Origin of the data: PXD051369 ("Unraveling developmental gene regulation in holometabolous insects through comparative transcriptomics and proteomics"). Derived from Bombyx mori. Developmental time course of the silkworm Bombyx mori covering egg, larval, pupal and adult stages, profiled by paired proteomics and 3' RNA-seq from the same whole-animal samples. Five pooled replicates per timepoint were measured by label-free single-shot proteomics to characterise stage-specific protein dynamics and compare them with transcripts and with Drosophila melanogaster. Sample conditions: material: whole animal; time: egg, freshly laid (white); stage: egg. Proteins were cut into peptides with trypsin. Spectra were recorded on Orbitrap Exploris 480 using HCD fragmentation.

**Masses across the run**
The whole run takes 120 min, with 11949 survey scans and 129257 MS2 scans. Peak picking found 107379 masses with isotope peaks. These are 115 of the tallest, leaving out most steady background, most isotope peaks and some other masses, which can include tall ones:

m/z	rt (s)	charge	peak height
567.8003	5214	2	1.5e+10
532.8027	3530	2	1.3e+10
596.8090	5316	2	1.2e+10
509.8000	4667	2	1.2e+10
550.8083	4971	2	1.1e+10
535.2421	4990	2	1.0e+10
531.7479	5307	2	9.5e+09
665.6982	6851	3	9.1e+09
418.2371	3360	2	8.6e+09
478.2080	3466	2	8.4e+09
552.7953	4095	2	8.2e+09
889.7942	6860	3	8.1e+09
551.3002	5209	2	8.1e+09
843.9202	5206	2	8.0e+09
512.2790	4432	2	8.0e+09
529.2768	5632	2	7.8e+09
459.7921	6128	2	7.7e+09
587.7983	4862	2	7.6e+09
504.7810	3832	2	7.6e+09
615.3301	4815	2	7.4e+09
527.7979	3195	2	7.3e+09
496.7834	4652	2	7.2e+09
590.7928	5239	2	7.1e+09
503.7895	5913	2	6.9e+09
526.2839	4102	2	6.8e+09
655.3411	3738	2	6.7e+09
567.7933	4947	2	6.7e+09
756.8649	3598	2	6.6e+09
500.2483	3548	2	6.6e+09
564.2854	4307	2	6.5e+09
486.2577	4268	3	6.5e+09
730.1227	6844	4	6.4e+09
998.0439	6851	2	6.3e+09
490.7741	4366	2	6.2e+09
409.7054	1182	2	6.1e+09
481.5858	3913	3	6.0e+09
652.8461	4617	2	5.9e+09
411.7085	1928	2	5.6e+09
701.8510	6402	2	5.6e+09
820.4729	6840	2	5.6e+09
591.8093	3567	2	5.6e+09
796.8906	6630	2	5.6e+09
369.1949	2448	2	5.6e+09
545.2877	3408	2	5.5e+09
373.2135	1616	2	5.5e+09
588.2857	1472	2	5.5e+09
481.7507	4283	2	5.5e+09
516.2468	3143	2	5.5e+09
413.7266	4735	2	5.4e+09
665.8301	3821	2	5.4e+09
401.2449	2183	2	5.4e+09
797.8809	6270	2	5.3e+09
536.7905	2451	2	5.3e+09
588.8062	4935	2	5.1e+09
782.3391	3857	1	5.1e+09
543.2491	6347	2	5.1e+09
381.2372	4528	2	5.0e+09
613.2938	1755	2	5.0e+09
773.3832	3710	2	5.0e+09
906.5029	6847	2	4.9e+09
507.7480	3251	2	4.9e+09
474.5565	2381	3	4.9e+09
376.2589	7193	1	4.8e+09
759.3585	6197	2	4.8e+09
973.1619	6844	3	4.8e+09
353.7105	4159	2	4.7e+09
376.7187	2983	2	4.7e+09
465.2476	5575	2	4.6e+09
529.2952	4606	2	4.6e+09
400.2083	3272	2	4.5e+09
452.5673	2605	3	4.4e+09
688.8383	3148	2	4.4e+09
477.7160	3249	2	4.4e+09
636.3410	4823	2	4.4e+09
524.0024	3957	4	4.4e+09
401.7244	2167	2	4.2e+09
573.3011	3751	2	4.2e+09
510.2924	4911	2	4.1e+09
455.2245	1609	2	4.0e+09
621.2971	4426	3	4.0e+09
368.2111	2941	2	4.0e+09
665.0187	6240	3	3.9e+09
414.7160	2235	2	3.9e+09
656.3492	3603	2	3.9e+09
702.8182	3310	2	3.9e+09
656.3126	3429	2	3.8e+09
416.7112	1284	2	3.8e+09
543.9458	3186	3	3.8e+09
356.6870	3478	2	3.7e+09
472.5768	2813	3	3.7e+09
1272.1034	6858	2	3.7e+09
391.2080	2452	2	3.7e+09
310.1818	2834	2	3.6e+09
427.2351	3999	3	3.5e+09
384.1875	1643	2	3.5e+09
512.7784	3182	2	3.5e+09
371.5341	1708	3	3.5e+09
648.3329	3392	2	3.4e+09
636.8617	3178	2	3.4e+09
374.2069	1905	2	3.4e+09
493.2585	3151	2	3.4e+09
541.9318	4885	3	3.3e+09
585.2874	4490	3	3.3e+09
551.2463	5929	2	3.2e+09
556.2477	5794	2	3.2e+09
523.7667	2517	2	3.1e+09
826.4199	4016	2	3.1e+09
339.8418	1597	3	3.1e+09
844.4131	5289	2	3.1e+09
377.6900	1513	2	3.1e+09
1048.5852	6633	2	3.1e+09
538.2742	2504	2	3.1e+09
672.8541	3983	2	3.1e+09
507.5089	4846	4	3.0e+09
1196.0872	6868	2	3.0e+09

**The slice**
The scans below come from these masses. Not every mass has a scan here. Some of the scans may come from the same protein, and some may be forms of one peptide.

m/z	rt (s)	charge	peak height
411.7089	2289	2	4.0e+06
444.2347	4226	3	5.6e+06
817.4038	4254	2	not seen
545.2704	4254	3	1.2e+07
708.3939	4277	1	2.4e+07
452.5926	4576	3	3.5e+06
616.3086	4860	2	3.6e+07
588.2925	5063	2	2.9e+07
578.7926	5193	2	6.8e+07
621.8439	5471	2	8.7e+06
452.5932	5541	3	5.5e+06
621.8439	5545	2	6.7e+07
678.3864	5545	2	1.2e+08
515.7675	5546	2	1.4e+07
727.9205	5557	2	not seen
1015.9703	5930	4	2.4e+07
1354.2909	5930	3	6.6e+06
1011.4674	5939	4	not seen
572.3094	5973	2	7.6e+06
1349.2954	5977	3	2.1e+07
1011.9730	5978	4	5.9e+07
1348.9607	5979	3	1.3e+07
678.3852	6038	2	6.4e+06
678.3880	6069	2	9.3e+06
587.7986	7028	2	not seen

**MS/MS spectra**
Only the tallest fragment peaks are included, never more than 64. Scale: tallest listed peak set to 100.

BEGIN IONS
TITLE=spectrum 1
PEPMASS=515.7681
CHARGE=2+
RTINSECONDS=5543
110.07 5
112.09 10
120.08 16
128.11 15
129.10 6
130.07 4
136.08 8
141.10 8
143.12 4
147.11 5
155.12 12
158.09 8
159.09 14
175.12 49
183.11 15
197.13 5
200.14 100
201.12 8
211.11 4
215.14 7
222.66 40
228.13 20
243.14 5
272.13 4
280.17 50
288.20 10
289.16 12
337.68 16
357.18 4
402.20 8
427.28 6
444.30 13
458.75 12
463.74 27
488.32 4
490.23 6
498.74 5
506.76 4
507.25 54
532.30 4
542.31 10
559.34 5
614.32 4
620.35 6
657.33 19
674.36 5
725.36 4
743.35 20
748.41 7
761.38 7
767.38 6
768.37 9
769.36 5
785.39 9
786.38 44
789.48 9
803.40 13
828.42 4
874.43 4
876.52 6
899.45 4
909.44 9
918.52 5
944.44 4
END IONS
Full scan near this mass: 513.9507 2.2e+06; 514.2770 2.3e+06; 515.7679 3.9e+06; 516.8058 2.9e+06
Best hit: NIEDDRIR
Confidence in the match: near certain, 99%
Protein: Vitellogenin (VG, Q27309)
Peaks accounted for:
200.14  a(2)
507.25  p-NH3²⁺
280.17  y(4)²⁺
175.12  y(1)
786.38  y(6)-NH3
228.13  b(2)
657.33  y(5)-NH3
337.68  y(5)²⁺
803.40  y(6)
444.30  y(3)
458.75  y(7)²⁺
288.20  y(2)
112.09  imm R-NH3
542.31  y(4)-NH3
785.39  y(6)-H2O
402.20  y(6)²⁺
158.09  y(1)-NH3
215.14  internal IE-CO
427.28  y(3)-NH3
674.36  y(5)
243.14  internal IE
357.18  b(3)
272.13  internal DR
211.11  b(2)-NH3
506.76  p-H2O²⁺

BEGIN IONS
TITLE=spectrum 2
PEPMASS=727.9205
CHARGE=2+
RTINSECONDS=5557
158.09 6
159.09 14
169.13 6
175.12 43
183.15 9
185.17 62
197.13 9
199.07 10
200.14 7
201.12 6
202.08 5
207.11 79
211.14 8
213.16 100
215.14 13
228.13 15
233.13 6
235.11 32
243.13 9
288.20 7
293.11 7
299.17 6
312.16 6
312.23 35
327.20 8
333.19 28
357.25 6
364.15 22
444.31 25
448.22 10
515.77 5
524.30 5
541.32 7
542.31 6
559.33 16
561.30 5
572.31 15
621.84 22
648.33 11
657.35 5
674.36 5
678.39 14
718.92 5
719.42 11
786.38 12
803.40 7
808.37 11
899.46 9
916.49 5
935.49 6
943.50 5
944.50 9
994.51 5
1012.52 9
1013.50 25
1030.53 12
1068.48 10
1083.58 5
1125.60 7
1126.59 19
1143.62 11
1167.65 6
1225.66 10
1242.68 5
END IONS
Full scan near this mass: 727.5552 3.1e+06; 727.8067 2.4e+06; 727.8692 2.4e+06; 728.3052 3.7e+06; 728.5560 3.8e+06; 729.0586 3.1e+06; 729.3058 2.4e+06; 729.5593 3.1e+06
Against scan 1, the neutral mass is about 424.30 Da heavier. Shared peaks include that scan's y(1), y(2), y(3), y(5) and y(6).
Best hit: VLVINIEDDRIR
Confidence in the match: near certain, 99%
Protein: Vitellogenin (VG, Q27309)
Peaks accounted for:
213.16  b(2)
185.17  a(2)
175.12  y(1)
312.23  b(3)
1013.50  y(8)-NH3
444.31  y(3)
621.84  y(10)²⁺
1126.59  y(9)-NH3
559.33  y(4)
228.13  internal IN
572.31  y(9)²⁺
678.39  y(11)²⁺
215.14  internal IE-CO
1030.53  y(8)
786.38  y(6)-NH3
1143.62  y(9)
1225.66  y(10)-NH3
243.13  internal IE
1012.52  y(8)-H2O
899.46  y(7)-NH3
327.20  internal VIN
803.40  y(6)
200.14  internal IN-CO
288.20  y(2)
1125.60  y(9)-H2O
541.32  y(4)-H2O
158.09  y(1)-NH3
1167.65  b(10)
674.36  y(5)
515.77  y(8)²⁺
994.51  b(9)-NH3
718.92  p-H2O²⁺
916.49  y(7)
1242.68  y(10)

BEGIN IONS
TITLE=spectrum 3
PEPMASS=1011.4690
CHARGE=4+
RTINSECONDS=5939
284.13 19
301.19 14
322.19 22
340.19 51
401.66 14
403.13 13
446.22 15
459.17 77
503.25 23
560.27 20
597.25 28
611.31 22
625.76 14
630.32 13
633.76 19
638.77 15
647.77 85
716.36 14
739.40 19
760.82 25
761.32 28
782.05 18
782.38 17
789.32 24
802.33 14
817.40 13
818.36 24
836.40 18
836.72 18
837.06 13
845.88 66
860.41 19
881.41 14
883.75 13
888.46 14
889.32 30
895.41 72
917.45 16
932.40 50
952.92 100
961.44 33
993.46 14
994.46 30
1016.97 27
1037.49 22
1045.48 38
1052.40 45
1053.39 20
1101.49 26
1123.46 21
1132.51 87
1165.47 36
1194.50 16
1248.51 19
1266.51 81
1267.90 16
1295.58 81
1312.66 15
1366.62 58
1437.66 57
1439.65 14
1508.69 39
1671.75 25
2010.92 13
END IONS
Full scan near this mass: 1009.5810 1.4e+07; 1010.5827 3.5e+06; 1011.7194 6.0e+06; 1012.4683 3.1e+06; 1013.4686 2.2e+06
Best hit: M[Oxidation]S[Dehydrated]GEQRDDYLTPEGLVDKPELYAAAYSLNEENSDPK
Confidence in the match: long shot, 30%
Lower-ranked matches: M[Oxidation]SGEQRD[Dehydrated]DYLTPEGLVDKPELYAAAYSLNEENSDPK, long shot, 25%; M[Oxidation]SGE[Dehydrated]QRDDYLTPEGLVDKPELYAAAYSLNEENSDPK, long shot, 20%; M[Oxidation]SGEQRDD[Dehydrated]YLTPEGLVDKPELYAAAYSLNEENSDPK, long shot, 10%
Localization is not certain.
Protein: Vitellogenin (VG, Q27309)
Peaks accounted for (best match):
952.92  b(17)²⁺
1132.51  y(10)
647.77  b(11)²⁺
1295.58  y(11)
459.17  b(8)²⁺
895.41  b(16)²⁺
845.88  b(15)²⁺
1366.62  y(12)
1437.66  y(13)
340.19  internal PEL
932.40  y(8)
1508.69  y(14)
1045.48  y(9)
597.25  b(10)²⁺
761.32  b(13)²⁺ isotope
1016.97  b(18)²⁺
1671.75  y(15)
760.82  b(13)²⁺
818.36  y(7)
789.32  b(14)²⁺
503.25  internal PELY
611.31  internal PEGLVD
560.27  y(5)
284.13  internal PEG
638.77  b(11)-H2O²⁺
446.22  y(4)
401.66  b(7)²⁺
802.33  b(7)
2010.92  y(18)
403.13  b(4)

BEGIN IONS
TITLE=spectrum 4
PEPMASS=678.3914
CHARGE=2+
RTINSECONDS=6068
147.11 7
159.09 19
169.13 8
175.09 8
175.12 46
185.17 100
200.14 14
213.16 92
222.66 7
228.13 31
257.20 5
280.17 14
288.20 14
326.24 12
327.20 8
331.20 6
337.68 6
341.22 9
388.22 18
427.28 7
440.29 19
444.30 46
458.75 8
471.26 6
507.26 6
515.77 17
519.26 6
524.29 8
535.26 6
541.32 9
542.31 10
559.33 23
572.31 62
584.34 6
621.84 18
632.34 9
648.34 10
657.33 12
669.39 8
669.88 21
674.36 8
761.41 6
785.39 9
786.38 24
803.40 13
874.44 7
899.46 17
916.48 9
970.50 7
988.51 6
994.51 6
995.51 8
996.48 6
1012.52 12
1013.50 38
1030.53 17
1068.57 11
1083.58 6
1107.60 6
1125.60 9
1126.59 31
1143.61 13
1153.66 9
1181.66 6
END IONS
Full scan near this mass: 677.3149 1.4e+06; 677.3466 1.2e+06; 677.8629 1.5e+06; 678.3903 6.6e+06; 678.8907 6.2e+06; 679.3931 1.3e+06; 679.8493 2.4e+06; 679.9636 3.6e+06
Compared with scan 2, this peptide measures about 99.06 Da lighter. The peaks in common include that scan's y(5), y(6), y(7), y(8), y(8)²⁺, y(9), y(9)²⁺ and y(10)²⁺. Shifted by that mass: that scan's b(10) to 1068.57 (b(9) here).
Best hit: LVINIEDDRIR
Confidence in the match: very likely, 90%
Protein: Vitellogenin (VG, Q27309)
Peaks accounted for:
185.17  a(2)
213.16  b(2)
572.31  y(9)²⁺
175.12  y(1)
444.30  y(3)
1013.50  y(8)-NH3
1126.59  y(9)-NH3
228.13  internal IN
786.38  y(6)-NH3
559.33  y(4)
669.88  p-NH3²⁺
440.29  b(4)
621.84  y(10)²⁺
899.46  y(7)-NH3
515.77  y(8)²⁺
1030.53  y(8)
288.20  y(2)
200.14  internal IN-CO
1143.61  y(9)
803.40  y(6)
1012.52  y(8)-H2O
657.33  y(5)-NH3
326.24  b(3)
1068.57  b(9)
542.31  y(4)-NH3
916.48  y(7)
541.32  y(4)-H2O
341.22  internal INI
785.39  y(6)-H2O
1125.60  y(9)-H2O
1153.66  a(10)
458.75  y(7)²⁺
327.20  internal VIN
674.36  y(5)
669.39  p-H2O²⁺
427.28  y(3)-NH3
507.26  y(8)-NH3²⁺
1181.66  b(10)
337.68  y(5)²⁺

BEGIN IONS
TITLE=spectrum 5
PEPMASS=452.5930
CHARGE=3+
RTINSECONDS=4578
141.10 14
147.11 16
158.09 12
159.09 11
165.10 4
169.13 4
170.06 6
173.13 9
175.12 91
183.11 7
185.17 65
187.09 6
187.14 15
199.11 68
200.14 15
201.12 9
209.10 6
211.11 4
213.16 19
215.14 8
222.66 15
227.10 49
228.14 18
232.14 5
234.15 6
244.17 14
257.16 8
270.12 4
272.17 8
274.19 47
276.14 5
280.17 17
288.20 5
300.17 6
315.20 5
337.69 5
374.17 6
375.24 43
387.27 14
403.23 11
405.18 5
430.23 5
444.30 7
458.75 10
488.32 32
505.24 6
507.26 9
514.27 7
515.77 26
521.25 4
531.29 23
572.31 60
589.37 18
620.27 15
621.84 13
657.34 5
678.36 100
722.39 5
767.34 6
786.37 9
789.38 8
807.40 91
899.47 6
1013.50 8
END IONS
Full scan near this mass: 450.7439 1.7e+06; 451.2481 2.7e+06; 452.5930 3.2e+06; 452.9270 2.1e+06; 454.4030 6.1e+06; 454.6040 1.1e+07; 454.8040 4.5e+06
The same neutral mass as scan 4, in a different charge state, but 25 min earlier. The peaks in common include scan 4's y(1), y(2), y(3), y(5)²⁺, y(7)²⁺, y(8)²⁺, y(9)²⁺ and y(10)²⁺.
Best hit: LVINIEDDRIR
Confidence in the match: near certain, 99%
Protein: Vitellogenin (VG, Q27309)
Peaks accounted for:
175.12  y(1)
185.17  a(2)
572.31  y(9)²⁺
515.77  y(8)²⁺
213.16  b(2)
280.17  y(4)²⁺
222.66  y(3)²⁺
621.84  y(10)²⁺
158.09  y(1)-NH3
458.75  y(7)²⁺
507.26  y(8)-NH3²⁺
786.37  y(6)-NH3
1013.50  y(8)-NH3
444.30  y(3)
657.34  y(5)-NH3
337.69  y(5)²⁺
288.20  y(2)

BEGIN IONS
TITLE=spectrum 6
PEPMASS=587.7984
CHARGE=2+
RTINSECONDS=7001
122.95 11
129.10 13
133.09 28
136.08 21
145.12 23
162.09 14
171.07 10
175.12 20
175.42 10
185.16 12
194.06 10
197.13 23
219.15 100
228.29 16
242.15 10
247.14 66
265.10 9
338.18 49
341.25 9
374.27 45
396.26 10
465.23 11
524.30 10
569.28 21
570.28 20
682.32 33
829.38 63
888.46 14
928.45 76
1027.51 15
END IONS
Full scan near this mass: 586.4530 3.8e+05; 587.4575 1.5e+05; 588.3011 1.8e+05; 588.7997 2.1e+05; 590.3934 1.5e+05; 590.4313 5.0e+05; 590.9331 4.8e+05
Best hit: FVVFTQDYR
Confidence in the match: near certain, 99%
Protein: Vitellogenin (VG, Q27309)
Peaks accounted for:
219.15  a(2)
928.45  y(7)
247.14  b(2)
829.38  y(6)
338.18  y(2)
682.32  y(5)
136.08  imm Y
175.12  y(1)
1027.51  y(8)

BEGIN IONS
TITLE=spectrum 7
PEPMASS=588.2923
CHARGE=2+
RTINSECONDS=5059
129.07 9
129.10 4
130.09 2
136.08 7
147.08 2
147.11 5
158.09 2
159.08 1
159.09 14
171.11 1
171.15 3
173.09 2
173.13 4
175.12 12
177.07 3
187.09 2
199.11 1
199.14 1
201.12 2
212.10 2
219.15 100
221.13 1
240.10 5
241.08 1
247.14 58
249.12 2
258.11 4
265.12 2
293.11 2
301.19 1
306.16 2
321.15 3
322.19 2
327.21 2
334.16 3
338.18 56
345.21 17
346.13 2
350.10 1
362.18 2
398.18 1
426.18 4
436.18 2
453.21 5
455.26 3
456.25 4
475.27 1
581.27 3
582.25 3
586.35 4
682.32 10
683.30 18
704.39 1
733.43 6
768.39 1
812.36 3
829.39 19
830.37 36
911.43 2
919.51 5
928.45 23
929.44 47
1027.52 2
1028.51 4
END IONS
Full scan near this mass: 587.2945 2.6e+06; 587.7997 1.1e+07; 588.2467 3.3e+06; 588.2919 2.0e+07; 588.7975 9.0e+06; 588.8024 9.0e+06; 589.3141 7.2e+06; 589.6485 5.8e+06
Compared with scan 6, this peptide measures about 0.99 Da heavier. Shared peaks include scan 6's b(2), y(1) and y(2). Moved by the same mass: that scan's y(5) to 683.30, y(6) to 830.37, y(7) to 929.44, y(8) to 1028.51.
Best hit: FVVFTQ[Deamidated]DYR
Confidence in the match: very likely, 95%
Protein: Vitellogenin (VG, Q27309)
Peaks accounted for:
219.15  a(2)
247.14  b(2)
338.18  y(2)
929.44  y(7)
830.37  y(6)
683.30  y(5)
175.12  y(1)
136.08  imm Y
453.21  y(3)
1028.51  y(8)
582.25  y(4)
812.36  y(6)-H2O
171.15  internal VV-CO
321.15  y(2)-NH3
911.43  y(7)-H2O
158.09  y(1)-NH3
436.18  y(3)-NH3
249.12  internal FT
475.27  b(4)-H2O
199.14  internal VV
221.13  internal FT-CO

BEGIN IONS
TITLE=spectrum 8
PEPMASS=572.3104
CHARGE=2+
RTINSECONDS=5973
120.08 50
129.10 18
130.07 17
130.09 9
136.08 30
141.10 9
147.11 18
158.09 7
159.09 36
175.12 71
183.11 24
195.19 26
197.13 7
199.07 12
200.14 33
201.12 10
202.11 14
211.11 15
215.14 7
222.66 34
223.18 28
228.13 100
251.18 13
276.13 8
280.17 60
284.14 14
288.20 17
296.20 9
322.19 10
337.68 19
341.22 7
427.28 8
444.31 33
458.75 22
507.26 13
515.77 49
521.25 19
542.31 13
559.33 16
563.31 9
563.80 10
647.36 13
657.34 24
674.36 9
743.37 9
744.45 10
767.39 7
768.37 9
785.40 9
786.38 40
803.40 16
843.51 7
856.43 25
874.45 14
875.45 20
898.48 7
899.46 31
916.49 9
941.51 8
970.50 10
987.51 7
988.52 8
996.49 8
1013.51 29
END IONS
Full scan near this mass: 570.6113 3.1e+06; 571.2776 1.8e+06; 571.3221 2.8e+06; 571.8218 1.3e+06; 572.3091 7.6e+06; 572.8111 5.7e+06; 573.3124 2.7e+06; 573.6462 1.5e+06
Relative to scan 1, the neutral mass is about 113.08 Da heavier. Recurring here: that scan's y(1), y(2), y(3), y(4)²⁺, y(5), y(5)²⁺, y(6) and y(7)²⁺. Shifted by that mass: scan 1's b(2) to 341.22 (b(3) here).
Best hit: INIEDDRIR
Confidence in the match: near certain, 99%
Protein: Vitellogenin (VG, Q27309)
Peaks accounted for:
228.13  b(2)
175.12  y(1)
280.17  y(4)²⁺
515.77  y(8)²⁺
786.38  y(6)-NH3
444.31  y(3)
200.14  a(2)
899.46  y(7)-NH3
1013.51  y(8)-NH3
657.34  y(5)-NH3
458.75  y(7)²⁺
337.68  y(5)²⁺
288.20  y(2)
559.33  y(4)
803.40  y(6)
211.11  b(2)-NH3
542.31  y(4)-NH3
507.26  y(8)-NH3²⁺
563.80  p-NH3²⁺
785.40  y(6)-H2O
916.49  y(7)
674.36  y(5)
427.28  y(3)-NH3
158.09  y(1)-NH3
341.22  b(3)
898.48  y(7)-H2O

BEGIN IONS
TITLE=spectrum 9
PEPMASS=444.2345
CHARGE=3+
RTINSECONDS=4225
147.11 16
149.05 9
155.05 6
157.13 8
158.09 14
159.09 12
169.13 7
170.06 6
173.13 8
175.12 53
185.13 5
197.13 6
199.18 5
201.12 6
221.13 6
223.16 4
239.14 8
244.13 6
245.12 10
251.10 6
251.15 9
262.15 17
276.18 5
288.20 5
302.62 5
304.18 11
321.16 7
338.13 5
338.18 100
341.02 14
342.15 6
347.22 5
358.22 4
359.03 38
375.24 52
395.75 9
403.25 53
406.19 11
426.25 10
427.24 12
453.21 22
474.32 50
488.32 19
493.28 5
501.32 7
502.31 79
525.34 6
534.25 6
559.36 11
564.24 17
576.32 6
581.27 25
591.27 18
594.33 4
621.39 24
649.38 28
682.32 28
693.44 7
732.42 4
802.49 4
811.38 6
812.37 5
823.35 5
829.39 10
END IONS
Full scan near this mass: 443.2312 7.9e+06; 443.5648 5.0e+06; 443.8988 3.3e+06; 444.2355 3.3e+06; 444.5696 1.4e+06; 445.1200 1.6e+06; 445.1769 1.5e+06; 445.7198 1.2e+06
Compared with scan 6, this peptide measures about 156.10 Da heavier. The peaks in common include scan 6's y(1), y(2), y(5) and y(6). Shifted by that mass: that scan's b(2) to 403.25 (b(3) here).
Best hit: RFVVFTQDYR
Confidence in the match: near certain, 99%
Protein: Vitellogenin (VG, Q27309)
Peaks accounted for:
338.18  y(2)
502.31  b(4)
175.12  y(1)
403.25  b(3)
474.32  a(4)
649.38  b(5)
682.32  y(5)
581.27  y(4)
621.39  a(5)
453.21  y(3)
564.24  y(4)-NH3
158.09  y(1)-NH3
304.18  b(2)
406.19  y(6)-H2O²⁺
829.39  y(6)
321.16  y(2)-NH3
493.28  internal FVVF
276.18  a(2)
732.42  b(6)-H2O

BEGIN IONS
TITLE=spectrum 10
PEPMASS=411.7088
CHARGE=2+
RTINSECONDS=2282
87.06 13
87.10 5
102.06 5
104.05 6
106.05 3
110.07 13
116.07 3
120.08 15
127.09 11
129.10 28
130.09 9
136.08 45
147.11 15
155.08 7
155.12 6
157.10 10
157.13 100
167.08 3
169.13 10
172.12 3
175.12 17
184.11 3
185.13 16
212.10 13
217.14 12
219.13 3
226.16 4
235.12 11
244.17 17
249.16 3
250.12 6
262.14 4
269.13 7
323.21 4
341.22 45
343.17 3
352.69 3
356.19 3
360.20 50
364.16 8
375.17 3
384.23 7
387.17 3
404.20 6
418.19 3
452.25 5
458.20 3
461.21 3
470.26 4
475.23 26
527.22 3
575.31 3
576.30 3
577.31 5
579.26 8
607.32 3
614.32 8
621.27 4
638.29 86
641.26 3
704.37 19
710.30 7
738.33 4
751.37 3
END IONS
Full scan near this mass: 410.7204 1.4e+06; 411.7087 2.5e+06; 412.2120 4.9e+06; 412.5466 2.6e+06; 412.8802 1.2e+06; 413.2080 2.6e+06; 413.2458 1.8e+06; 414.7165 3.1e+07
Best hit: AIYDGQR
Confidence in the match: near certain, 99%
Protein: Vitellogenin (VG, Q27309)
Peaks accounted for:
157.13  a(2)
638.29  y(5)
360.20  y(3)
136.08  imm Y
475.23  y(4)
175.12  y(1)
185.13  b(2)
621.27  y(5)-NH3
343.17  y(3)-NH3
458.20  y(4)-NH3
Probable co-eluting peptide: VGPNYPHEPPK (3+, m/z 412.21): y(1) 147.11, b(2) 157.10, y(2) 244.17, y(3) 341.22, y(4) 470.26, y(5) 607.32, y(6) 704.37

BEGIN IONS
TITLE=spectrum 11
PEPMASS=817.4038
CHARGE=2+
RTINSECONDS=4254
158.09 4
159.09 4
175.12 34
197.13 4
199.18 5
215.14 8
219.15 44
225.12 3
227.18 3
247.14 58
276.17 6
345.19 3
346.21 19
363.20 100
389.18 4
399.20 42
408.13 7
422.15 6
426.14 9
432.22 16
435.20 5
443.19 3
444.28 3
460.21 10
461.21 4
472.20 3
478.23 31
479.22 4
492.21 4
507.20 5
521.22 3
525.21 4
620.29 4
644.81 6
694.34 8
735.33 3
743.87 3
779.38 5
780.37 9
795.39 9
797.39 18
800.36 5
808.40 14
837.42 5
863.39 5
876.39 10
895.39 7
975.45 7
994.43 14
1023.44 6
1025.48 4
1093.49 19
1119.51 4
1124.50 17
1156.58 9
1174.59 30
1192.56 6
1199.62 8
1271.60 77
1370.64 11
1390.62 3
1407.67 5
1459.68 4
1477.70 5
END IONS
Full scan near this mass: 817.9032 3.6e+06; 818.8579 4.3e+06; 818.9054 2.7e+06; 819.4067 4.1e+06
Relative to scan 6, this peptide measures about 459.21 Da heavier. Shared peaks include that scan's b(2) and y(1). Moved by the same mass: scan 6's y(2) to 797.39 (y(6) here).
Best hit: FVVFTQDYRN[Deamidated]STR
Confidence in the match: near certain, 99%
Protein: Vitellogenin (VG, Q27309)
Peaks accounted for:
363.20  y(3)
1271.60  b(10)
247.14  b(2)
219.15  a(2)
399.20  y(6)²⁺
175.12  y(1)
478.23  y(4)
346.21  b(3)
797.39  y(6)
1124.50  y(9)-NH3
808.40  p-H2O²⁺
1370.64  y(11)-NH3
460.21  y(4)-H2O
1156.58  b(9)
780.37  y(6)-NH3
694.34  y(11)²⁺
895.39  y(7)-NH3
1023.44  y(8)-NH3
276.17  y(2)
644.81  y(10)²⁺
779.38  y(6)-H2O
435.20  internal DYR
837.42  b(7)
158.09  y(1)-NH3
492.21  internal FTQD
1459.68  b(12)
461.21  y(4)-NH3
345.19  y(3)-H2O
743.87  y(12)²⁺

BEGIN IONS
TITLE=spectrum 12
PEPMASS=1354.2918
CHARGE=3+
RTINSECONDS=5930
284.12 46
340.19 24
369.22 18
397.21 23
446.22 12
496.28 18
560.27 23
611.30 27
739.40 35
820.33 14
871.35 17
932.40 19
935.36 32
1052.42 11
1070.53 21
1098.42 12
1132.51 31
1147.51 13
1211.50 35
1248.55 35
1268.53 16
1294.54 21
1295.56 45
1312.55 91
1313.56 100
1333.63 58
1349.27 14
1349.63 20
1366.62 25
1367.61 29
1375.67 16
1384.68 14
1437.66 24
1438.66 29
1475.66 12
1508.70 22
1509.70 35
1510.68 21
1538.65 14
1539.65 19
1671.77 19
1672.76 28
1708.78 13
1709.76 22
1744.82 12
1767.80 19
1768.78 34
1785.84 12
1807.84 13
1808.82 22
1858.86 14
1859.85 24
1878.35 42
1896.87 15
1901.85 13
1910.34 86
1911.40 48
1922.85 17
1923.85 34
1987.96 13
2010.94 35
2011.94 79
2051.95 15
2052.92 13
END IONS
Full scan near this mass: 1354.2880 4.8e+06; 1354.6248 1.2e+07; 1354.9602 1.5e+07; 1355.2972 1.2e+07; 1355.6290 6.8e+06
Best hit: M[Oxidation]SGEQRDDYLTPEGLVDKPELYAAAYSLNEENSDPK
Confidence in the match: near certain, 99%
Protein: Vitellogenin (VG, Q27309)
Peaks accounted for:
1313.56  b(11) isotope
1312.55  b(11)
2011.94  y(18) isotope
284.12  internal PEG
1248.55  b(11)-CH4SO
2010.94  y(18)
1509.70  y(14) isotope
1211.50  b(10)
1923.85  b(17) isotope
935.36  b(8)
1132.51  y(10)
1367.61  y(12) isotope
1438.66  y(13) isotope
1672.76  y(15) isotope
611.30  internal PEGLVD
1366.62  y(12)
1437.66  y(13)
340.19  internal PEL
1859.85  b(17)-CH4SO isotope
397.21  internal PEGL
560.27  y(5)
1508.70  y(14)
1294.54  b(11)-H2O
1671.77  y(15)
1767.80  y(16)-NH3
1539.65  b(13) isotope
932.40  y(8)
496.28  internal PEGLV
1922.85  b(17)
1896.87  y(17)-NH3
820.33  b(7)
1538.65  b(13)
1858.86  b(17)-CH4SO
1147.51  b(10)-CH4SO
1807.84  b(16)
446.22  y(4)
1098.42  b(9)

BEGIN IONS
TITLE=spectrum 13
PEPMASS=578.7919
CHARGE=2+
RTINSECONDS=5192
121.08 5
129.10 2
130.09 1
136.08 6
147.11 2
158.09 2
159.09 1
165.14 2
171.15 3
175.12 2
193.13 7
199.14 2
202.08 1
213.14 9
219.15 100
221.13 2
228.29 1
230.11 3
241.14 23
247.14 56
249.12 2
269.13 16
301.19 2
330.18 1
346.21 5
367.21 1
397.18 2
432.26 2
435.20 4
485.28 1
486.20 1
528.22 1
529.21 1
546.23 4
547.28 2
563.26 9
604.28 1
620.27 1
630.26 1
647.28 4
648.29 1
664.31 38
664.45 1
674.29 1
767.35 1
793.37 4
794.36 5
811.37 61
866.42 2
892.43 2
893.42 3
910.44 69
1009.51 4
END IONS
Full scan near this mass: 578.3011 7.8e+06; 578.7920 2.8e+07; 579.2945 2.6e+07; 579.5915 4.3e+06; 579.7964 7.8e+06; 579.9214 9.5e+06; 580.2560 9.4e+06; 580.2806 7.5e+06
Relative to scan 6, this peptide measures about 18.01 Da lighter. Shared peaks include scan 6's b(2) and y(1). Shifted by that mass: scan 6's y(5) to 664.31, y(6) to 811.37, y(7) to 910.44, y(8) to 1009.51.
Best hit: FVVFTQD[Dehydrated]YR
Confidence in the match: very likely, 85%
Lower-ranked matches: other, long shot, 15%
Protein: Vitellogenin (VG, Q27309)
Peaks accounted for:
219.15  a(2)
910.44  y(7)
811.37  y(6)
247.14  b(2)
664.31  y(5)
563.26  y(4)
136.08  imm Y
346.21  b(3)
793.37  y(6)-H2O
1009.51  y(8)
435.20  y(3)
546.23  y(4)-NH3
647.28  y(5)-NH3
230.11  internal TQ
171.15  internal VV-CO
893.42  y(7)-NH3
892.43  y(7)-H2O
175.12  y(1)
397.18  y(6)-H2O²⁺
158.09  y(1)-NH3
199.14  internal VV
249.12  internal FT
221.13  internal FT-CO

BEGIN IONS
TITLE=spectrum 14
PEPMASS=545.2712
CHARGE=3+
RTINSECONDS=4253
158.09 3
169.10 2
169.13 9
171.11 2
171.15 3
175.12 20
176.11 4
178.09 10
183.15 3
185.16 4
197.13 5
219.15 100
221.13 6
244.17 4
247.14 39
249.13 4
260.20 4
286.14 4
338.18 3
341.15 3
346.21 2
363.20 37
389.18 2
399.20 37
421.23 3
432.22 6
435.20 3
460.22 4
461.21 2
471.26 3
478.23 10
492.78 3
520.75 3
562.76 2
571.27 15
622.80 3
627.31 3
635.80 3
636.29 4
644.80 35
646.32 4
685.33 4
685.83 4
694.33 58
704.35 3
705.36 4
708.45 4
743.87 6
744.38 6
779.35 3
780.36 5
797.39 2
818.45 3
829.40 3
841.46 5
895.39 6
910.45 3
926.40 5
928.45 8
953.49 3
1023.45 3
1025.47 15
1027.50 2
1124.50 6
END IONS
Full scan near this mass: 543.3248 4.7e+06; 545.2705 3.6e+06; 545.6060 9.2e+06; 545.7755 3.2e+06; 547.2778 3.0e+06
Same neutral mass as scan 11, in a different charge state and at about the same time. The peaks in common include that scan's y(1), y(3), y(4), y(6), y(6)²⁺, y(10)²⁺, y(11)²⁺ and y(12)²⁺.
Best hit: FVVFTQDYRN[Deamidated]STR
Confidence in the match: near certain, 98%
Protein: Vitellogenin (VG, Q27309)
Peaks accounted for:
219.15  a(2)
694.33  y(11)²⁺
247.14  b(2)
363.20  y(3)
399.20  y(6)²⁺
644.80  y(10)²⁺
175.12  y(1)
571.27  y(9)²⁺
478.23  y(4)
221.13  internal FT-CO
1124.50  y(9)-NH3
743.87  y(12)²⁺
895.39  y(7)-NH3
780.36  y(6)-NH3
460.22  y(4)-H2O
685.83  y(11)-NH3²⁺
705.36  b(6)-NH3
685.33  y(11)-H2O²⁺
249.13  internal FT
1023.45  y(8)-NH3
158.09  y(1)-NH3
635.80  y(10)-H2O²⁺
435.20  internal DYR
627.31  b(10)-H2O²⁺
520.75  y(8)²⁺
797.39  y(6)
346.21  b(3)

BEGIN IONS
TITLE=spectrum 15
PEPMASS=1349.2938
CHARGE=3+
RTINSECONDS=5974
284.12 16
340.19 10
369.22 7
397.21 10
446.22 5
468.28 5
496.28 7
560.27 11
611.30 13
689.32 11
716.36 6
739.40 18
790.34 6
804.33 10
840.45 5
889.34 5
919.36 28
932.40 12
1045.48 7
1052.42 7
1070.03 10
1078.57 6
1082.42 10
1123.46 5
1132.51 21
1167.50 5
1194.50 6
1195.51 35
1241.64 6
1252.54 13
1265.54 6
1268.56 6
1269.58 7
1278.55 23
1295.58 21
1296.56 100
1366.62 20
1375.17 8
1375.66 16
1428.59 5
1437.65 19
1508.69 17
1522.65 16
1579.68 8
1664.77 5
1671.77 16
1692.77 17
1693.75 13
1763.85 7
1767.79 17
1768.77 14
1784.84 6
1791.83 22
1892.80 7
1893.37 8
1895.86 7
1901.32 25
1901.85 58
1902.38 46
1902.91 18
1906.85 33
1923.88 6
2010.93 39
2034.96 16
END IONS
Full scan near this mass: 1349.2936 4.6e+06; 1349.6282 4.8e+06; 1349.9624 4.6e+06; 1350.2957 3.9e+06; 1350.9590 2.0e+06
Best hit: MSGEQRDDYLTPEGLVDKPELYAAAYSLNEENSDPK isolated at M+1
Confidence in the match: near certain, 99%
Protein: Vitellogenin (VG, Q27309)
Peaks accounted for:
1296.56  b(11)
2010.93  y(18)
1195.51  b(10)
1906.85  b(17)
919.36  b(8)
1278.55  b(11)-H2O
1791.83  b(16)
1295.58  y(11)
1132.51  y(10)
1366.62  y(12)
1437.65  y(13)
1508.69  y(14)
1692.77  b(15)
1375.66  b(25)²⁺
1671.77  y(15)
1522.65  b(13)
284.12  internal PEG
2034.96  b(18)
611.30  internal PEGLVD
932.40  y(8)
560.27  y(5)
397.21  internal PEGL
1082.42  b(9)
340.19  internal PEL
1070.03  y(19)²⁺
804.33  b(7)
1579.68  b(14)
1375.17  y(25)²⁺
496.28  internal PEGLV
1895.86  y(17)-H2O
1045.48  y(9)
1268.56  a(11)
790.34  b(14)²⁺
1784.84  y(16)
446.22  y(4)
468.28  internal KPEL
1664.77  a(15)

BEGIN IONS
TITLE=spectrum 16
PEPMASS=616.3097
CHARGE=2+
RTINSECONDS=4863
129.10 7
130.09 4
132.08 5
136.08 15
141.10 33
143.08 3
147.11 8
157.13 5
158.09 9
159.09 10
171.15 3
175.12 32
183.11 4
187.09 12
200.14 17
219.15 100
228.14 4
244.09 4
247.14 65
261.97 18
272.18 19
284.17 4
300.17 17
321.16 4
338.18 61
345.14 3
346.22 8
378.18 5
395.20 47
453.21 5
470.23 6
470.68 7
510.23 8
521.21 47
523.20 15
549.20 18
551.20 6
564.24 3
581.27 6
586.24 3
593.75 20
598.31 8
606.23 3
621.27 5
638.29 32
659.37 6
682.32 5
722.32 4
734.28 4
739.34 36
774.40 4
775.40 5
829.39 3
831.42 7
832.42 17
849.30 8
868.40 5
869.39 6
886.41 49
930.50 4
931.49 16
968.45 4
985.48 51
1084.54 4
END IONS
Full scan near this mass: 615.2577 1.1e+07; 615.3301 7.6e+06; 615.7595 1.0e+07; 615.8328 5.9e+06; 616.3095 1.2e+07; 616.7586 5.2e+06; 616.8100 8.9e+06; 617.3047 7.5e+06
Relative to scan 6, the neutral mass is about 57.02 Da heavier. Recurring here: that scan's b(2), y(1) and y(2). Shifted by that mass: that scan's y(5) to 739.34, y(6) to 886.41, y(7) to 985.48, y(8) to 1084.54.
Best hit: FVVFTQD[Carbamidomethyl]YR
Confidence in the match: likely, 70%
Lower-ranked matches: other, long shot, 30%
Protein: Vitellogenin (VG, Q27309), if the peptide is right
Peaks accounted for:
219.15  a(2)
247.14  b(2)
338.18  y(2)
985.48  y(7)
886.41  y(6)
739.34  y(5)
175.12  y(1)
638.29  y(4)
136.08  imm Y
158.09  y(1)-NH3
510.23  y(3)
346.22  b(3)
869.39  y(6)-NH3
621.27  y(4)-NH3
868.40  y(6)-H2O
968.45  y(7)-NH3
1084.54  y(8)
722.32  y(5)-NH3
321.16  y(2)-NH3

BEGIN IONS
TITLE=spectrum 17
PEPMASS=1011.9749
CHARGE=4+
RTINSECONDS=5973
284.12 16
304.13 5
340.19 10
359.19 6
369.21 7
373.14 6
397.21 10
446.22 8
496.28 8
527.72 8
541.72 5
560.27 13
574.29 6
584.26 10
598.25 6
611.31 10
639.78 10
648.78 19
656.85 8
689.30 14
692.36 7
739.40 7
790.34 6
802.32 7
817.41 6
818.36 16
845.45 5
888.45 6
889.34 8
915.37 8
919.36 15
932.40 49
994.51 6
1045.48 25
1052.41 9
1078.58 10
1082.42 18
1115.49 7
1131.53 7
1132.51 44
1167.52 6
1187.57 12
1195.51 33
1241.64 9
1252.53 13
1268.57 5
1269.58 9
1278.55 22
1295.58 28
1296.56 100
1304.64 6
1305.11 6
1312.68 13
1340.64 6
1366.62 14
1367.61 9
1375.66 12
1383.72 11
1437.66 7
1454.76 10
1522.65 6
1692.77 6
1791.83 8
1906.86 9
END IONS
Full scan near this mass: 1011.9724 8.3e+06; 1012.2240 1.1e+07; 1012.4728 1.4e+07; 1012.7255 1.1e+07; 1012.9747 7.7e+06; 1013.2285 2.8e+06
Compared with scan 12, the neutral mass is about 15.98 Da lighter. Shared peaks include that scan's y(4), y(5), y(8), y(10), y(12) and y(13). Shifted by that mass: that scan's b(8) to 919.36, b(9) to 1082.42, b(10) to 1195.51, b(11) to 1296.56, b(13) to 1522.65.
Best hit: MSGEQRDDYLTPEGLVDKPELYAAAYSLNEENSDPK
Confidence in the match: near certain, 99%
Protein: Vitellogenin (VG, Q27309)
Peaks accounted for:
1296.56  b(11)
932.40  y(8)
1132.51  y(10)
1195.51  b(10)
1295.58  y(11)
1045.48  y(9)
1278.55  b(11)-H2O
648.78  b(11)²⁺
1082.42  b(9)
818.36  y(7)
284.12  internal PEG
919.36  b(8)
1366.62  y(12)
689.30  b(6)
560.27  y(5)
1187.57  b(21)²⁺
1375.66  b(25)²⁺
397.21  internal PEGL
639.78  b(11)-H2O²⁺
611.31  internal PEGLVD
340.19  internal PEL
1906.86  b(17)
1791.83  b(16)
446.22  y(4)
496.28  internal PEGLV
915.37  y(8)-NH3
1115.49  y(10)-NH3
1437.66  y(13)
1522.65  b(13)
1692.77  b(15)
359.19  y(3)
598.25  b(10)²⁺
574.29  internal PELYA
1167.52  a(10)
790.34  b(14)²⁺
373.14  internal NEE
541.72  b(9)²⁺
1268.57  a(11)

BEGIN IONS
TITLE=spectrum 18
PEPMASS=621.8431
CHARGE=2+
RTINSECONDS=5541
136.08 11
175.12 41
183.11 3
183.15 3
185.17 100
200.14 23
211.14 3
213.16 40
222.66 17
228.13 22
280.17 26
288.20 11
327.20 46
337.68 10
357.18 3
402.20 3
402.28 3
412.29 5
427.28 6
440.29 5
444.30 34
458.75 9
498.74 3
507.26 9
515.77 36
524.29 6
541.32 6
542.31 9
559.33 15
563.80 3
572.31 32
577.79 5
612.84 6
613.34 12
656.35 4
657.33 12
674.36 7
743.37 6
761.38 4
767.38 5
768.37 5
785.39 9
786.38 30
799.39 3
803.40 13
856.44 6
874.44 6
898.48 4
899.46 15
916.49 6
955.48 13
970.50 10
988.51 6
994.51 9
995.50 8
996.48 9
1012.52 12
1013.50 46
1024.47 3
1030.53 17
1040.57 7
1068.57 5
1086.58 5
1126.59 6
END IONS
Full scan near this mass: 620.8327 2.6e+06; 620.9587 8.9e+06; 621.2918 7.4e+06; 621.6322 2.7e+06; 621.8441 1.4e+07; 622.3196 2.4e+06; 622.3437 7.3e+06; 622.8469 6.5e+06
Against scan 8, the neutral mass is about 99.07 Da heavier. Recurring here: scan 8's y(3), y(4), y(5), y(5)²⁺, y(6), y(7), y(7)²⁺ and y(8)²⁺. Shifted by that mass: scan 8's b(2) to 327.20 (b(3) here), b(3) to 440.29 (b(4) here).
Best hit: VINIEDDRIR
Confidence in the match: near certain, 99%
Protein: Vitellogenin (VG, Q27309)
Peaks accounted for:
185.17  a(2)
1013.50  y(8)-NH3
327.20  b(3)
175.12  y(1)
213.16  b(2)
515.77  y(8)²⁺
444.30  y(3)
572.31  y(9)²⁺
786.38  y(6)-NH3
200.14  internal IN-CO
228.13  internal IN
1030.53  y(8)
559.33  y(4)
899.46  y(7)-NH3
955.48  b(8)
803.40  y(6)
657.33  y(5)-NH3
613.34  p-NH3²⁺
1012.52  y(8)-H2O
288.20  y(2)
337.68  y(5)²⁺
458.75  y(7)²⁺
542.31  y(4)-NH3
785.39  y(6)-H2O
507.26  y(8)-NH3²⁺
674.36  y(5)
1040.57  a(9)
427.28  y(3)-NH3
612.84  p-H2O²⁺
541.32  y(4)-H2O
916.49  y(7)
1126.59  y(9)-NH3
1068.57  b(9)
412.29  a(4)
440.29  b(4)
656.35  y(5)-H2O
898.48  y(7)-H2O
357.18  internal NIE
402.20  y(6)²⁺
799.39  b(7)
563.80  y(9)-NH3²⁺

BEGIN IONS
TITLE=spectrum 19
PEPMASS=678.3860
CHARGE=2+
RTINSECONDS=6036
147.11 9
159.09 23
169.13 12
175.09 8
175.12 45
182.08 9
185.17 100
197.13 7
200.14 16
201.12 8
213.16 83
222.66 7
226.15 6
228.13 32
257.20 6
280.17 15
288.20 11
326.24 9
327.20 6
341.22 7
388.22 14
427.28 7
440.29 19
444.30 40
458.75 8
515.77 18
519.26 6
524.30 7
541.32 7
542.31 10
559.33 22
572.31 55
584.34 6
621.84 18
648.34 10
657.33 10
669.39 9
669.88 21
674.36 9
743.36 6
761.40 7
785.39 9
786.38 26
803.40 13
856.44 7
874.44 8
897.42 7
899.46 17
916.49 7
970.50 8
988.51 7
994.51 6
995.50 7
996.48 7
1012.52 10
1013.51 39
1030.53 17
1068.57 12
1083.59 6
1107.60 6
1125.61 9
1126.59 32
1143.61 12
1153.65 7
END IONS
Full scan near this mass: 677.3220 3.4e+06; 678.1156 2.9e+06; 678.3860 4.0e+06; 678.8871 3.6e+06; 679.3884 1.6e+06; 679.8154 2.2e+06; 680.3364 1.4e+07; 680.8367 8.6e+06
The same neutral mass as scan 5, at another charge, but 24 min later. The peaks in common include scan 5's b(2), y(1), y(2), y(3), y(7)²⁺, y(8)²⁺, y(9)²⁺ and y(10)²⁺.
Best hit: LVINIEDDRIR
Confidence in the match: near certain, 99%
Protein: Vitellogenin (VG, Q27309)
Peaks accounted for:
185.17  a(2)
213.16  b(2)
572.31  y(9)²⁺
175.12  y(1)
444.30  y(3)
1013.51  y(8)-NH3
228.13  internal IN
1126.59  y(9)-NH3
786.38  y(6)-NH3
559.33  y(4)
669.88  p-NH3²⁺
440.29  b(4)
621.84  y(10)²⁺
515.77  y(8)²⁺
899.46  y(7)-NH3
1030.53  y(8)
200.14  internal IN-CO
803.40  y(6)
1143.61  y(9)
1068.57  b(9)
288.20  y(2)
542.31  y(4)-NH3
657.33  y(5)-NH3
1012.52  y(8)-H2O
326.24  b(3)
785.39  y(6)-H2O
669.39  p-H2O²⁺
1125.61  y(9)-H2O
674.36  y(5)
458.75  y(7)²⁺
341.22  internal INI
916.49  y(7)
427.28  y(3)-NH3
541.32  y(4)-H2O
327.20  internal VIN

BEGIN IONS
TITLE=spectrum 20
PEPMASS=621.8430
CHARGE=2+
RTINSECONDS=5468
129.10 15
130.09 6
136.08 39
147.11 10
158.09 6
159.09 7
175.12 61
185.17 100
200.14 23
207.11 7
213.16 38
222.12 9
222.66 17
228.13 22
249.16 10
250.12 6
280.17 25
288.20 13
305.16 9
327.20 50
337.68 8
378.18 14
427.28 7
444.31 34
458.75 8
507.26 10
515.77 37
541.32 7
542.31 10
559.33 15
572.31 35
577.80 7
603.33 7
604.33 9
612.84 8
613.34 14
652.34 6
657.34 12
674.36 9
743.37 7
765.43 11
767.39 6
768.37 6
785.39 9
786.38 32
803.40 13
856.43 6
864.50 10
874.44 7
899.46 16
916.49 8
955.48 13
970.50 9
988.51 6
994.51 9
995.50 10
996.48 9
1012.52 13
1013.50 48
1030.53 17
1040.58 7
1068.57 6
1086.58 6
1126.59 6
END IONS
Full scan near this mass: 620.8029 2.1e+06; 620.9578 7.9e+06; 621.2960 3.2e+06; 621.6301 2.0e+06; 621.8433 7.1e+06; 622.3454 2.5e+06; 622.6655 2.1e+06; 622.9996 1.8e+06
The same precursor as scan 18. Shared peaks include scan 18's y(5), y(5)²⁺, y(6), y(7), y(7)²⁺, y(8), y(8)²⁺ and y(9)²⁺.
Best hit: VINIEDDRIR
Confidence in the match: near certain, 99%
Protein: Vitellogenin (VG, Q27309)
Peaks accounted for:
185.17  a(2)
175.12  y(1)
327.20  b(3)
1013.50  y(8)-NH3
213.16  b(2)
515.77  y(8)²⁺
572.31  y(9)²⁺
444.31  y(3)
786.38  y(6)-NH3
200.14  internal IN-CO
228.13  internal IN
1030.53  y(8)
899.46  y(7)-NH3
559.33  y(4)
613.34  p-NH3²⁺
955.48  b(8)
1012.52  y(8)-H2O
288.20  y(2)
803.40  y(6)
657.34  y(5)-NH3
542.31  y(4)-NH3
507.26  y(8)-NH3²⁺
674.36  y(5)
785.39  y(6)-H2O
337.68  y(5)²⁺
612.84  p-H2O²⁺
458.75  y(7)²⁺
916.49  y(7)
1040.58  a(9)
427.28  y(3)-NH3
541.32  y(4)-H2O
1068.57  b(9)
158.09  y(1)-NH3
1126.59  y(9)-NH3

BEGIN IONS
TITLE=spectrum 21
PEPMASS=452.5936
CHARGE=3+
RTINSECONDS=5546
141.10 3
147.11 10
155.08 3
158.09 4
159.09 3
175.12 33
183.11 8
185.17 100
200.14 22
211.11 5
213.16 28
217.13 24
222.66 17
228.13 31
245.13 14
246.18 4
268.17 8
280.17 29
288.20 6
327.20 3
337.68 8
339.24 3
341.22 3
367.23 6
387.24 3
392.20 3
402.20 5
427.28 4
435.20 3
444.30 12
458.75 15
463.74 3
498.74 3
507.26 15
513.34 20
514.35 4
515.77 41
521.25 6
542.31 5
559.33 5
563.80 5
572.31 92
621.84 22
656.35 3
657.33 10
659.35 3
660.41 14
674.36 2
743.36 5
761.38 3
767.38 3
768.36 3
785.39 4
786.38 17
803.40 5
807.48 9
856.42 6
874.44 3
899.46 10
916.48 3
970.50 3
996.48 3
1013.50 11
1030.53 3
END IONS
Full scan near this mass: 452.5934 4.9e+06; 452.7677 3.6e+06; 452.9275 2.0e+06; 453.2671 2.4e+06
Same neutral mass as scan 19, at another charge, but 8 min earlier. Shared peaks include scan 19's y(5), y(6), y(7), y(7)²⁺, y(8), y(8)²⁺, y(9)²⁺ and y(10)²⁺.
Best hit: LVINIEDDRIR
Confidence in the match: near certain, 99%
Protein: Vitellogenin (VG, Q27309)
Peaks accounted for:
185.17  a(2)
572.31  y(9)²⁺
515.77  y(8)²⁺
175.12  y(1)
228.13  internal IN
280.17  y(4)²⁺
213.16  b(2)
200.14  internal IN-CO
621.84  y(10)²⁺
222.66  y(3)²⁺
786.38  y(6)-NH3
458.75  y(7)²⁺
507.26  y(8)-NH3²⁺
444.30  y(3)
1013.50  y(8)-NH3
657.33  y(5)-NH3
899.46  y(7)-NH3
337.68  y(5)²⁺
288.20  y(2)
803.40  y(6)
542.31  y(4)-NH3
559.33  y(4)
563.80  y(9)-NH3²⁺
402.20  y(6)²⁺
158.09  y(1)-NH3
785.39  y(6)-H2O
427.28  y(3)-NH3
327.20  internal VIN
1030.53  y(8)
916.48  y(7)
656.35  y(5)-H2O
341.22  internal INI
674.36  y(5)

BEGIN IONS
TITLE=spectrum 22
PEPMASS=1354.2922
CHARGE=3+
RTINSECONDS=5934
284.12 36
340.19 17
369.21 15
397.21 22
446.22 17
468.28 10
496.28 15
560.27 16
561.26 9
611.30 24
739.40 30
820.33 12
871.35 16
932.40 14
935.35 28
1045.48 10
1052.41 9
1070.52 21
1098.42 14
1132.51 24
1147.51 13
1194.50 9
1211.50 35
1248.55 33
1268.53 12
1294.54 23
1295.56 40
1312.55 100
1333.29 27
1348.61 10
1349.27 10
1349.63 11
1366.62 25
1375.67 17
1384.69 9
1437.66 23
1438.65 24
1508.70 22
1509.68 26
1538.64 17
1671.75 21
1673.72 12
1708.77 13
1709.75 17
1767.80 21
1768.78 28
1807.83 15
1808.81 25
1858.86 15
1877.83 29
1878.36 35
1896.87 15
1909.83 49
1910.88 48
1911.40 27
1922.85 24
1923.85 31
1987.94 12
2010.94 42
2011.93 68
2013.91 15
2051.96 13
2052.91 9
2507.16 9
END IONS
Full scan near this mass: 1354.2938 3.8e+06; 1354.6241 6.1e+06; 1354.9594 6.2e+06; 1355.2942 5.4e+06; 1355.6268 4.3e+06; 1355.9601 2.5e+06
The same precursor as scan 12 and at about the same time. The peaks in common include scan 12's y(5), y(8), y(10), y(12), y(13), y(14), y(15) and y(18).
Best hit: M[Oxidation]SGEQRDDYLTPEGLVDKPELYAAAYSLNEENSDPK
Confidence in the match: near certain, 99%
Protein: Vitellogenin (VG, Q27309)
Peaks accounted for:
1312.55  b(11)
2011.93  y(18) isotope
2010.94  y(18)
284.12  internal PEG
1211.50  b(10)
1248.55  b(11)-CH4SO
1923.85  b(17) isotope
935.35  b(8)
1366.62  y(12)
611.30  internal PEGLVD
1922.85  b(17)
1132.51  y(10)
1438.65  y(13) isotope
1437.66  y(13)
1294.54  b(11)-H2O
397.21  internal PEGL
1508.70  y(14)
1671.75  y(15)
340.19  internal PEL
446.22  y(4)
1538.64  b(13)
871.35  b(8)-CH4SO
560.27  y(5)
1858.86  b(17)-CH4SO
496.28  internal PEGLV
1807.83  b(16)
1896.87  y(17)-NH3
932.40  y(8)
1098.42  b(9)
1147.51  b(10)-CH4SO
820.33  b(7)
468.28  internal KPEL
1348.61  p-NH3³⁺
1045.48  y(9)

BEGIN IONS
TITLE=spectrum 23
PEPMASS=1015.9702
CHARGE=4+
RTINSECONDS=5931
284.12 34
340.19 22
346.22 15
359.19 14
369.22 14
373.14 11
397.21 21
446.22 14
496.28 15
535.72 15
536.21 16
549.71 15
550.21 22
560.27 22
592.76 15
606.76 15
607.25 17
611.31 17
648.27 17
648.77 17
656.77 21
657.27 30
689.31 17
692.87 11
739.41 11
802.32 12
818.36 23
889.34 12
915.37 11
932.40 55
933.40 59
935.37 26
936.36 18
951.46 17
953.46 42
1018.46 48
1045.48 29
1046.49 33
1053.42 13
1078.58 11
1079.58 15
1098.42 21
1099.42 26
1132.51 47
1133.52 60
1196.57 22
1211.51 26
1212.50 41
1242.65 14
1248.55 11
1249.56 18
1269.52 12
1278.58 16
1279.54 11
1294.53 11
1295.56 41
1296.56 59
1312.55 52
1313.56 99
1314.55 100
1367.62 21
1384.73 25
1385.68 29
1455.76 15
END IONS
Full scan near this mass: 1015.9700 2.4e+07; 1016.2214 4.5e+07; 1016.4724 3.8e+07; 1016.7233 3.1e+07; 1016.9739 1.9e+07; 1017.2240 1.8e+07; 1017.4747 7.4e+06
Same neutral mass as scan 12, in a different charge state and at about the same time. Shared peaks include that scan's b(9), b(10), b(11), y(4), y(5), y(8) and y(10).
Best hit: M[Oxidation]SGEQRDDYLTPEGLVDKPELYAAAYSLNEENSDPK
Confidence in the match: very likely, 90%
Protein: Vitellogenin (VG, Q27309)
Peaks accounted for:
1133.52  y(10) isotope
933.40  y(8) isotope
1296.56  y(11) isotope
932.40  y(8)
1312.55  b(11)
1132.51  y(10)
1295.56  y(11)
284.12  internal PEG
1046.49  y(9) isotope
1045.48  y(9)
1099.42  b(9) isotope
1211.51  b(10)
818.36  y(7)
560.27  y(5)
340.19  internal PEL
397.21  internal PEGL
1098.42  b(9)
648.77  b(11)-NH3²⁺ isotope
611.31  internal PEGLVD
689.31  y(6)
648.27  b(11)-NH3²⁺
549.71  b(9)²⁺
496.28  internal PEGLV
446.22  y(4)
359.19  y(3)
802.32  b(7)-H2O
1248.55  b(11)-CH4SO
373.14  internal NEE
915.37  y(8)-NH3
1294.53  b(11)-H2O

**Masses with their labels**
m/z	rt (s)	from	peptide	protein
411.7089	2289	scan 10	AIYDGQR	VG
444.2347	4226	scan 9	RFVVFTQDYR	VG
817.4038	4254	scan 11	FVVFTQDYRN[Deamidated]STR	VG
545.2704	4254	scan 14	FVVFTQDYRN[Deamidated]STR	VG
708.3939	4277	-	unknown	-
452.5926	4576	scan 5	LVINIEDDRIR	VG
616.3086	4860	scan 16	FVVFTQD[Carbamidomethyl]YR (uncertain)	VG, if the peptide is right
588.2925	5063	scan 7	FVVFTQ[Deamidated]DYR	VG
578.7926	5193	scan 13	FVVFTQD[Dehydrated]YR	VG
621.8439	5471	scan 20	VINIEDDRIR	VG
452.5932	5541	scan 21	LVINIEDDRIR	VG
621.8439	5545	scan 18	VINIEDDRIR	VG
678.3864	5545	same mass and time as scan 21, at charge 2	LVINIEDDRIR	VG
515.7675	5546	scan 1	NIEDDRIR	VG
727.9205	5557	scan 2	VLVINIEDDRIR	VG
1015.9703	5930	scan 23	M[Oxidation]SGEQRDDYLTPEGLVDKPELYAAAYSLNEENSDPK	VG
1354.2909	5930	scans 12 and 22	M[Oxidation]SGEQRDDYLTPEGLVDKPELYAAAYSLNEENSDPK	VG
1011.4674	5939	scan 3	M[Oxidation]S[Dehydrated]GEQRDDYLTPEGLVDKPELYAAAYSLNEENSDPK (site uncertain)	VG
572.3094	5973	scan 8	INIEDDRIR	VG
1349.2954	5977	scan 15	MSGEQRDDYLTPEGLVDKPELYAAAYSLNEENSDPK isolated at M+1	VG
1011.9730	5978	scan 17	MSGEQRDDYLTPEGLVDKPELYAAAYSLNEENSDPK	VG
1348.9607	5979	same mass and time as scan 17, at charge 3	MSGEQRDDYLTPEGLVDKPELYAAAYSLNEENSDPK	VG
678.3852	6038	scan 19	LVINIEDDRIR	VG
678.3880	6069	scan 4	LVINIEDDRIR	VG
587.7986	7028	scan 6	FVVFTQDYR	VG

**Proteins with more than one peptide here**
- Scans 1, 2, 3, 4, 5, 6, 7, 8, 9, 10, 11, 12, 13, 14, 15, 17, 18, 19, 20, 21, 22 and 23: 10 peptides of Vitellogenin (VG, Q27309). These scans cover residues 1568-1599 and 1605-1640 of its 1782 residues. Scan 16 may belong here too.